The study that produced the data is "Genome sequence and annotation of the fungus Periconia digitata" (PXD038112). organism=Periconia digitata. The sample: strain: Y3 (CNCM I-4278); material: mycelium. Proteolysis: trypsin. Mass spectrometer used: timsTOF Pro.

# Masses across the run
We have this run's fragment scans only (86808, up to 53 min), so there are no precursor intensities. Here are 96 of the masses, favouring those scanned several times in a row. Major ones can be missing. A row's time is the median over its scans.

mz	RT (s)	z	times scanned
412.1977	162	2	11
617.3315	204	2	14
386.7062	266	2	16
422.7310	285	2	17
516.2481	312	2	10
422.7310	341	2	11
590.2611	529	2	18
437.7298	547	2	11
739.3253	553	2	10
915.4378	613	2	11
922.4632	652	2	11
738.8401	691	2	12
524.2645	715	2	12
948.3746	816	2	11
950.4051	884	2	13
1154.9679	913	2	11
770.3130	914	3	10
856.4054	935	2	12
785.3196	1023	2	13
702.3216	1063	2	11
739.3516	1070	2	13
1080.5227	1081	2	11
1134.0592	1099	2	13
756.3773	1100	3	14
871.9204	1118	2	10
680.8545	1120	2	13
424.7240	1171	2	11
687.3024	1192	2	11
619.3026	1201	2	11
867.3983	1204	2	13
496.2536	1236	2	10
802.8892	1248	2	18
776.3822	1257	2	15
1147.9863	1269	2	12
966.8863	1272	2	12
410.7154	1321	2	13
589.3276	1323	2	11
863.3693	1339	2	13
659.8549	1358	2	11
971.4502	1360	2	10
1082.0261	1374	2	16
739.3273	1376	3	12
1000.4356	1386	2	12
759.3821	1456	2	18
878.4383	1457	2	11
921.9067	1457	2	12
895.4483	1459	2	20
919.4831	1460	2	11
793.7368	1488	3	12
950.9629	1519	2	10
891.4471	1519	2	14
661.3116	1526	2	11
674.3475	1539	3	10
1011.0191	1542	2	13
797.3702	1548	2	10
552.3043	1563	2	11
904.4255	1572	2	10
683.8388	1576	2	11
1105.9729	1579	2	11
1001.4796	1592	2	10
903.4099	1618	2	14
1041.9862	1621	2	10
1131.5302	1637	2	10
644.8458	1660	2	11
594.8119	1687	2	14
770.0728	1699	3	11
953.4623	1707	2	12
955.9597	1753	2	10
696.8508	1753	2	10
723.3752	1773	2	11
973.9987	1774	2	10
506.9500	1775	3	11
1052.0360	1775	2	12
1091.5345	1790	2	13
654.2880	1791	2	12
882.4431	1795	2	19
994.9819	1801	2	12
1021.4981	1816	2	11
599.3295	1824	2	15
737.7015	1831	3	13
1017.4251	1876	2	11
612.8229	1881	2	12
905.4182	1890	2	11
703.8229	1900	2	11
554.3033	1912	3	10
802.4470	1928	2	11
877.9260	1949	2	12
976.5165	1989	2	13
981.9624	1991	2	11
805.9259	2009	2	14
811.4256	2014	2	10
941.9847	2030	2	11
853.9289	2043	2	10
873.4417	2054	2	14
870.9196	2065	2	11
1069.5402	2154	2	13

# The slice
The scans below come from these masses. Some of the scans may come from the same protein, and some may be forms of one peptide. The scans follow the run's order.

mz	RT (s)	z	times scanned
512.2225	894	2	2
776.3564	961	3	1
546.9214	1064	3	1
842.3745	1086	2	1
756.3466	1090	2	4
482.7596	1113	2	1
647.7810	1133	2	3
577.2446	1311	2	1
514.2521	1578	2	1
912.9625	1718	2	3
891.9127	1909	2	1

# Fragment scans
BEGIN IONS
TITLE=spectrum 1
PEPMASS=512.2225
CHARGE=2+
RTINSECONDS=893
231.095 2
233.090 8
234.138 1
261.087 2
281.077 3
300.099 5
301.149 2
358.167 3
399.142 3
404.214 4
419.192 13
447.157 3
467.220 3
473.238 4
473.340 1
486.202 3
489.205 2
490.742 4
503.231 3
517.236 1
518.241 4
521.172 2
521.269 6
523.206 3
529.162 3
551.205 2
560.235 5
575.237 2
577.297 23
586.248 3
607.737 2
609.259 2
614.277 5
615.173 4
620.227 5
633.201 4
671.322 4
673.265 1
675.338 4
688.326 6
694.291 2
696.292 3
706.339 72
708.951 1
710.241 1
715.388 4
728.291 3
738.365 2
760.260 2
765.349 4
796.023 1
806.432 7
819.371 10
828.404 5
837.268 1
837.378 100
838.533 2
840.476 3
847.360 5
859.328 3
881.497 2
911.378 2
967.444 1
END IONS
Marked peaks: 261.09 [internal-EM] | 300.10 [b3-H2O] | 419.19 [y7(2+)] | 577.30 [y5] | 688.33 [y6-H2O] | 706.34 [y6] | 819.37 [y7-H2O] | 837.38 [y7] | 859.33 [b8-H2O]
Proposed sequence: GEMEEVMAK
Reliability: 90%
Source protein: GTPase-activating protein GYP5 (PDIGIT_LOCUS1644, A0A9W4XEC2)

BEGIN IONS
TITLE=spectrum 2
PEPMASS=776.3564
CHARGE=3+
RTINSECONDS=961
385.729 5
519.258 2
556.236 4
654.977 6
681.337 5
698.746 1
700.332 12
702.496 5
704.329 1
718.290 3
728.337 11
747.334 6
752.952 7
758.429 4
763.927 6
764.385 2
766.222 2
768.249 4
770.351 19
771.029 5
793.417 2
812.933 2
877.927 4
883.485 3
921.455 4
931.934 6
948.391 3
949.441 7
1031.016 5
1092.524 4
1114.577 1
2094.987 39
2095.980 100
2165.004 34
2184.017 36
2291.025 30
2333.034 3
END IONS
Marked peaks: 519.26 [y4] | 556.24 [b7-H2O] | 681.34 [b15-H2O(2+)] | 704.33 [y6] | 718.29 [b9] | 728.34 [y21(3+)] | 770.35 [p-H2O(3+)] | 948.39 [y8] | 949.44 [y18(2+)] | 1114.58 [b13] | 2095.98 [y20] | 2165.00 [y21-H2O]
Proposed sequence: GSSPTGSSGALVLHQDENATENR
Reliability: 80%
Source protein: Peptidase S59 domain-containing protein (PDIGIT_LOCUS3755, A0A9W4XS24), if the peptide is right

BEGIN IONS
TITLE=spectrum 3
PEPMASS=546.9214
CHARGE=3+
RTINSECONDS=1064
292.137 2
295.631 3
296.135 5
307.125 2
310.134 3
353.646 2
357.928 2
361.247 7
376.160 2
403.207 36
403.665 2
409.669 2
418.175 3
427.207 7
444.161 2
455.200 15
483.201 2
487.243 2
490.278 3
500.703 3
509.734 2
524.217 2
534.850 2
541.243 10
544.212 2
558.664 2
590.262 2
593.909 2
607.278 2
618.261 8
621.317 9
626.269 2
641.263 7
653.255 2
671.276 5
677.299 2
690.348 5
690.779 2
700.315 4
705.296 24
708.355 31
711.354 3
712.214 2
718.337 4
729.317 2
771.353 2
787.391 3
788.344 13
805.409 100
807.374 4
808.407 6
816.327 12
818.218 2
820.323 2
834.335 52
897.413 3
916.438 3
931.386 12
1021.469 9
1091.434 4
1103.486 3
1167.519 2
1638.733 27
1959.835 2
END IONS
Marked peaks: 292.14 [b3] | 361.25 [y3] | 403.21 [y7(2+)] | 427.21 [a4] | 455.20 [b4] | 490.28 [y4] | 500.70 [b9-H2O(2+)] | 541.24 [p-NH3(3+)] | 618.26 [b5] | 621.32 [y5] | 677.30 [a6] | 690.35 [y6-H2O] | 705.30 [b6] | 708.36 [y6] | 771.35 [y13(2+)] | 787.39 [y7-H2O] | 805.41 [y7] | 816.33 [b7-H2O] | 834.34 [b7] | 916.44 [y8-H2O] | 931.39 [b8] | 1021.47 [y9] | 1167.52 [y10-NH3] | 1638.73 [p]
Proposed sequence: PGHYYSEPSMETLK
Reliability: 99%
Source protein: Peptidase S59 domain-containing protein (PDIGIT_LOCUS3755, A0A9W4XS24)

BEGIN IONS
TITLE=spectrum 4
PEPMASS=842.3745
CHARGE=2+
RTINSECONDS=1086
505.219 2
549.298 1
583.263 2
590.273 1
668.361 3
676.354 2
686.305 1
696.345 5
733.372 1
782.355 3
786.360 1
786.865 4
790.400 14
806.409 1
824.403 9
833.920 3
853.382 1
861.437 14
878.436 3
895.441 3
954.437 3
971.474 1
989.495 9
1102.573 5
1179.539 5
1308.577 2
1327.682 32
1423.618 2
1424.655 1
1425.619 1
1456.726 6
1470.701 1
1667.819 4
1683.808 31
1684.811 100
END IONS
Marked peaks: 505.22 [b4] | 590.27 [y12(2+)] | 782.36 [y8] | 853.38 [y9] | 954.44 [y10] | 1179.54 [y12] | 1308.58 [y13] | 1423.62 [y14]
Proposed sequence: LFDEPQTADASSSSTK
Reliability: 90%
Source protein: Peptidase S59 domain-containing protein (PDIGIT_LOCUS3755, A0A9W4XS24)

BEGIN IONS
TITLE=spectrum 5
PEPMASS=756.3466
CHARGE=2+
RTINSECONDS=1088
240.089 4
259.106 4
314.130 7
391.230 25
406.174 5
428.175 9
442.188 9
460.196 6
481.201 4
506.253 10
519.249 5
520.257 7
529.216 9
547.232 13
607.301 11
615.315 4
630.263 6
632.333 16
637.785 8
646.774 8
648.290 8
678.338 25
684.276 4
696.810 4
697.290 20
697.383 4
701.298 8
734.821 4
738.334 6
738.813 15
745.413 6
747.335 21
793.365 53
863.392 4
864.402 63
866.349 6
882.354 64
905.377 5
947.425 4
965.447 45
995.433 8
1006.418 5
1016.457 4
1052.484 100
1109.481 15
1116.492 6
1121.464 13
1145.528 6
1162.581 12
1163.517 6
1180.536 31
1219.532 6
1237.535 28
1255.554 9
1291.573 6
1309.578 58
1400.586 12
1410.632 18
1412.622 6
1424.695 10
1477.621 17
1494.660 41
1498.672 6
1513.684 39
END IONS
Marked peaks: 314.13 [b3-H2O] | 391.23 [y3] | 442.19 [b4-H2O] | 460.20 [b4] | 506.25 [y4] | 529.22 [b5-H2O] | 547.23 [b5] | 607.30 [y5] | 630.26 [b6-H2O] | 646.77 [y12-NH3(2+)] | 678.34 [y6] | 696.81 [y13-H2O(2+)] | 701.30 [b7-H2O] | 747.34 [p-H2O(2+)] | 793.37 [y7] | 864.40 [y8] | 905.38 [b9] | 947.43 [y9-H2O] | 965.45 [y9] | 1006.42 [b10] | 1052.48 [y10] | 1121.46 [b11] | 1163.52 [y11-NH3] | 1180.54 [y11] | 1291.57 [y12-H2O] | 1309.58 [y12] | 1410.63 [y13]
Proposed sequence: TTEQSTADATDPFK
Reliability: 99%
Source protein: Peptidase S59 domain-containing protein (PDIGIT_LOCUS3755, A0A9W4XS24)
Apparently also in the isolation window: IYQNLGQDYDER (2+), giving 519.25 [b4] | 632.33 [b5] | 882.35 [y7] | 995.43 [y8] | 1109.48 [y9] | 1237.54 [y10] | 1400.59 [y11]

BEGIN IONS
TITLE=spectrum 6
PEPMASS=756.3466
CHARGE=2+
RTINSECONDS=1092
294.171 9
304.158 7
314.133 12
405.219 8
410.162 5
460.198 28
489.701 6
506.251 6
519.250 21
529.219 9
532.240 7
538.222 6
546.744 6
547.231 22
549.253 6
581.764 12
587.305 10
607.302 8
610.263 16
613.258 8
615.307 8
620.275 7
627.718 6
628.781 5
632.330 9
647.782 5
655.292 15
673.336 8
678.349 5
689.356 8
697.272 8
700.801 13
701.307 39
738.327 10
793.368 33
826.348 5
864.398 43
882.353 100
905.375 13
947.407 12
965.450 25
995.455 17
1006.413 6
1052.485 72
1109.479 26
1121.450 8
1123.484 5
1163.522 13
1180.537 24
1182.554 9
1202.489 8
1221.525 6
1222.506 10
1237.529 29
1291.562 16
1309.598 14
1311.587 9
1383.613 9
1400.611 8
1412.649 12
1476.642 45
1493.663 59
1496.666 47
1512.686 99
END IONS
Same precursor as scan 5 and at about the same time. The peaks in common include scan 5's y5, y6, y7, y8, y9, y10, y11 and y12.
Marked peaks: 314.13 [b3-H2O] | 460.20 [b4] | 506.25 [y4] | 529.22 [b5-H2O] | 547.23 [b5] | 581.76 [y11-H2O(2+)] | 607.30 [y5] | 655.29 [y12(2+)] | 678.35 [y6] | 701.31 [b7-H2O] | 793.37 [y7] | 864.40 [y8] | 905.38 [b9] | 965.45 [y9] | 1006.41 [b10] | 1052.49 [y10] | 1121.45 [b11] | 1163.52 [y11-NH3] | 1180.54 [y11] | 1291.56 [y12-H2O] | 1309.60 [y12]
Proposed sequence: TTEQSTADATDPFK
Reliability: 99%
Source protein: Peptidase S59 domain-containing protein (PDIGIT_LOCUS3755, A0A9W4XS24)
Apparently also in the isolation window: IYQNLGQDYDER (2+), giving 304.16 [y2] | 519.25 [b4] | 632.33 [b5] | 689.36 [b6] | 697.27 [y5] | 882.35 [y7] | 1109.48 [y9] | 1237.53 [y10]

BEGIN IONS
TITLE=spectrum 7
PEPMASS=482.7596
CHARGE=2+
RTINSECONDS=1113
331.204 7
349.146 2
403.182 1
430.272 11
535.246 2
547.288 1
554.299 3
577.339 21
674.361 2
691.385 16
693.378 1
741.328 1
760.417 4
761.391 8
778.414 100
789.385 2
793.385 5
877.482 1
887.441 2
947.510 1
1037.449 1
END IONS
Marked peaks: 331.20 [y3] | 349.15 [internal-SNF] | 430.27 [y4] | 535.25 [b5] | 577.34 [y5] | 674.36 [y6-NH3] | 691.39 [y6] | 761.39 [y7-NH3] | 778.41 [y7] | 877.48 [y8]
Proposed sequence: SVSNFVVGR
Reliability: 99%
Source protein: Peptidase S59 domain-containing protein (PDIGIT_LOCUS3755, A0A9W4XS24)

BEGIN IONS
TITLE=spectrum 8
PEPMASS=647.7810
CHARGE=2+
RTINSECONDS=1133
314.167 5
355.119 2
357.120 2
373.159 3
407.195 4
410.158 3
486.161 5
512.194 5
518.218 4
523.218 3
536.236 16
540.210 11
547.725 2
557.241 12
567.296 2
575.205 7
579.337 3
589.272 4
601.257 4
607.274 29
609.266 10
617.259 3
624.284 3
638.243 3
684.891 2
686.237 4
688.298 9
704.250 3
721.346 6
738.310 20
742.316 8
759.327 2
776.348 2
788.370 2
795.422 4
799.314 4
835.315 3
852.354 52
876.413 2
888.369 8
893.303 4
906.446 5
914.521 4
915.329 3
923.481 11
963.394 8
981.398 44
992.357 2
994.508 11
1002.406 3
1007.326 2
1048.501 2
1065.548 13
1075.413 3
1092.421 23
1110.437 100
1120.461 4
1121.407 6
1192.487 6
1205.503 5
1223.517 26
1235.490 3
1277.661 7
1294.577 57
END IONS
Marked peaks: 314.17 [b3] | 407.20 [y3] | 518.22 [y4-H2O] | 536.24 [y4] | 589.27 [y5-H2O] | 607.27 [y5] | 688.30 [b6] | 738.31 [y6] | 742.32 [b7-NH3] | 759.33 [b7] | 835.32 [y7-NH3] | 852.35 [y7] | 888.37 [b8] | 963.39 [y8-H2O] | 981.40 [y8] | 1092.42 [y9-H2O] | 1110.44 [y9] | 1205.50 [y10-H2O] | 1223.52 [y10]
Proposed sequence: ALEENMAEMEK
Reliability: 99%
Source protein: GTPase-activating protein GYP5 (PDIGIT_LOCUS1644, A0A9W4XEC2)

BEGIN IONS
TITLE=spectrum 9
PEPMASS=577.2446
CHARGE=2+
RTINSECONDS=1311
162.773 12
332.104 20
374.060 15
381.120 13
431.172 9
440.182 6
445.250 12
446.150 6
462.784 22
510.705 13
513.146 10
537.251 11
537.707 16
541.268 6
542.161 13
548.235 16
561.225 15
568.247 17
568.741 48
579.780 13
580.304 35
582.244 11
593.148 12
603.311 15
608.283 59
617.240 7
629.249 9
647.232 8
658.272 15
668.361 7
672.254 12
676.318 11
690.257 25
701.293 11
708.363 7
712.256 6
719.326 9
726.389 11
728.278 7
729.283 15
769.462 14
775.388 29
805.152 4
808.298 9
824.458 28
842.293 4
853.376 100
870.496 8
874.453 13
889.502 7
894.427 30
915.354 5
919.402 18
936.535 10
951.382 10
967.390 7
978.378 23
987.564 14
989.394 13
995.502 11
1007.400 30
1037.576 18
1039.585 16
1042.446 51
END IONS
Marked peaks: 431.17 [internal-NNMA] | 537.25 [y4] | 568.25 [p-H2O(2+)] | 568.74 [p-NH3(2+)] | 608.28 [y5] | 617.24 [b5] | 728.28 [b6-NH3] | 853.38 [y7] | 989.39 [b8-H2O] | 1007.40 [b8]
Proposed sequence: WNNMAQMMK
Reliability: 35%
Source protein: GTPase-activating protein GYP5 (PDIGIT_LOCUS1644, A0A9W4XEC2), if the peptide is right

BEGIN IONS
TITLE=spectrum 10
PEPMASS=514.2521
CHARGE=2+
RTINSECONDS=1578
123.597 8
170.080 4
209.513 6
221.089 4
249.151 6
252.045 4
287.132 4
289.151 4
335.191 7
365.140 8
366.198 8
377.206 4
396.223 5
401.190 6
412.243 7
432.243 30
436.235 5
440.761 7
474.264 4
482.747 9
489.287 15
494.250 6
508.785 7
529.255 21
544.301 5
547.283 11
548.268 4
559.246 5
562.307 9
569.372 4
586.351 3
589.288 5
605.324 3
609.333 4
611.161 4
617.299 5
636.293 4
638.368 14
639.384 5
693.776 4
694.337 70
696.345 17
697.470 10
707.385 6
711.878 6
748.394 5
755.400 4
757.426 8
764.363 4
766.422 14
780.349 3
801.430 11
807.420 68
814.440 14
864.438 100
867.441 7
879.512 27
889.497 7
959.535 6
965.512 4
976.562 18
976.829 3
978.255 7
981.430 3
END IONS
Marked peaks: no assignments
Proposed sequence: unknown

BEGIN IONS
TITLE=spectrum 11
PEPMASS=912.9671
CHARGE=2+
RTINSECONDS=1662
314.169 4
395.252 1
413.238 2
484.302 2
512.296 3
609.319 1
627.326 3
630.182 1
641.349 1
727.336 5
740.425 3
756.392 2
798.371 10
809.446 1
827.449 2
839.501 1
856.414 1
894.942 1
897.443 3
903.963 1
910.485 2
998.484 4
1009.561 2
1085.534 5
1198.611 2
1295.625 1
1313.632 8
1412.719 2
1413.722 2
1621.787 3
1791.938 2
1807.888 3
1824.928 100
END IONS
Marked peaks: 314.17 [b3] | 413.24 [b4] | 609.32 [b6-H2O] | 627.33 [b6] | 727.34 [y6] | 740.43 [b7] | 756.39 [y14(2+)] | 798.37 [y7] | 809.45 [b8-H2O] | 827.45 [b8] | 856.41 [y16(2+)] | 897.44 [y8] | 903.96 [p-H2O(2+)] | 910.49 [b9-H2O] | 998.48 [y9] | 1009.56 [b10-H2O] | 1085.53 [y10] | 1198.61 [y11] | 1295.63 [y12-H2O] | 1313.63 [y12] | 1412.72 [b14] | 1413.72 [b14 M+1] | 1824.93 [p]
Proposed sequence: IAEVVDLSTVAGEQEHK
Reliability: 99%
Source protein: Peptidase S59 domain-containing protein (PDIGIT_LOCUS3755, A0A9W4XS24)

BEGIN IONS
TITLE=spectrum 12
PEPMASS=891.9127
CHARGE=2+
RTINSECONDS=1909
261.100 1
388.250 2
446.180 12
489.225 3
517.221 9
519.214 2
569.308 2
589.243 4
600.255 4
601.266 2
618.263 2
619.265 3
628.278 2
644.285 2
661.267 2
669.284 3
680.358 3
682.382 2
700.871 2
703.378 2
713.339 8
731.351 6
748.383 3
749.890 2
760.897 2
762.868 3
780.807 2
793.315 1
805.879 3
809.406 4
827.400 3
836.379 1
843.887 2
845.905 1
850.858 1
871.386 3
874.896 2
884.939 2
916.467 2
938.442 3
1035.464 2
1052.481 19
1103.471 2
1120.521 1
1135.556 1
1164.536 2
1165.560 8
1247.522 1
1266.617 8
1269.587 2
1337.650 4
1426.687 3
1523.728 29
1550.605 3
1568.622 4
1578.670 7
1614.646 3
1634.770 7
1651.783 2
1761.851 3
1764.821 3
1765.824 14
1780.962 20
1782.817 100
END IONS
Marked peaks: 388.25 [y3] | 446.18 [b3] | 489.23 [a4] | 517.22 [b4] | 600.26 [b5-H2O] | 618.26 [b5] | 680.36 [y5] | 713.34 [b6-H2O] | 731.35 [b6] | 809.41 [y6] | 938.44 [y7] | 1035.46 [y8-NH3] | 1052.48 [y8] | 1103.47 [b9] | 1165.56 [y9] | 1266.62 [y10] | 1337.65 [y11] | 1523.73 [y12] | 1634.77 [y13-NH3] | 1651.78 [y13] | 1782.82 [p]
Proposed sequence: MQWATINEEYEQLK
Reliability: 99%
Source protein: GTPase-activating protein GYP5 (PDIGIT_LOCUS1644, A0A9W4XEC2)

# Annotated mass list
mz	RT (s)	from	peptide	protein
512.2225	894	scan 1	GEMEEVMAK	GTPase-activating protein GYP5 (A0A9W4XEC2)
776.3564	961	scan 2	GSSPTGSSGALVLHQDENATENR (uncertain)	Peptidase S59 domain-containing protein (A0A9W4XS24), if the peptide is right
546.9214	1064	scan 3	PGHYYSEPSMETLK	Peptidase S59 domain-containing protein (A0A9W4XS24)
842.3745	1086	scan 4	LFDEPQTADASSSSTK	Peptidase S59 domain-containing protein (A0A9W4XS24)
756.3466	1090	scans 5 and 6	TTEQSTADATDPFK	Peptidase S59 domain-containing protein (A0A9W4XS24)
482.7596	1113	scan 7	SVSNFVVGR	Peptidase S59 domain-containing protein (A0A9W4XS24)
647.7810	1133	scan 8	ALEENMAEMEK	GTPase-activating protein GYP5 (A0A9W4XEC2)
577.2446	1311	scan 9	WNNMAQMMK (only a guess)	GTPase-activating protein GYP5 (A0A9W4XEC2), if the peptide is right
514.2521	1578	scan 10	no label	-
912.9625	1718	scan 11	IAEVVDLSTVAGEQEHK	Peptidase S59 domain-containing protein (A0A9W4XS24)
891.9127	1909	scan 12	MQWATINEEYEQLK	GTPase-activating protein GYP5 (A0A9W4XEC2)

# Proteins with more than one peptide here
- Scans 1, 8 and 12: 3 peptides of GTPase-activating protein GYP5 (PDIGIT_LOCUS1644, A0A9W4XEC2). These scans cover residues 823-831, 841-851 and 858-871 of its 883 residues. Scan 9 may belong here too.
- Scans 3, 4, 5, 6, 7 and 11: 5 peptides of Peptidase S59 domain-containing protein (PDIGIT_LOCUS3755, A0A9W4XS24). These scans cover residues 798-813, 907-920, 929-937, 1176-1189 and 1413-1429 of its 2018 residues. Scan 2 may belong here too.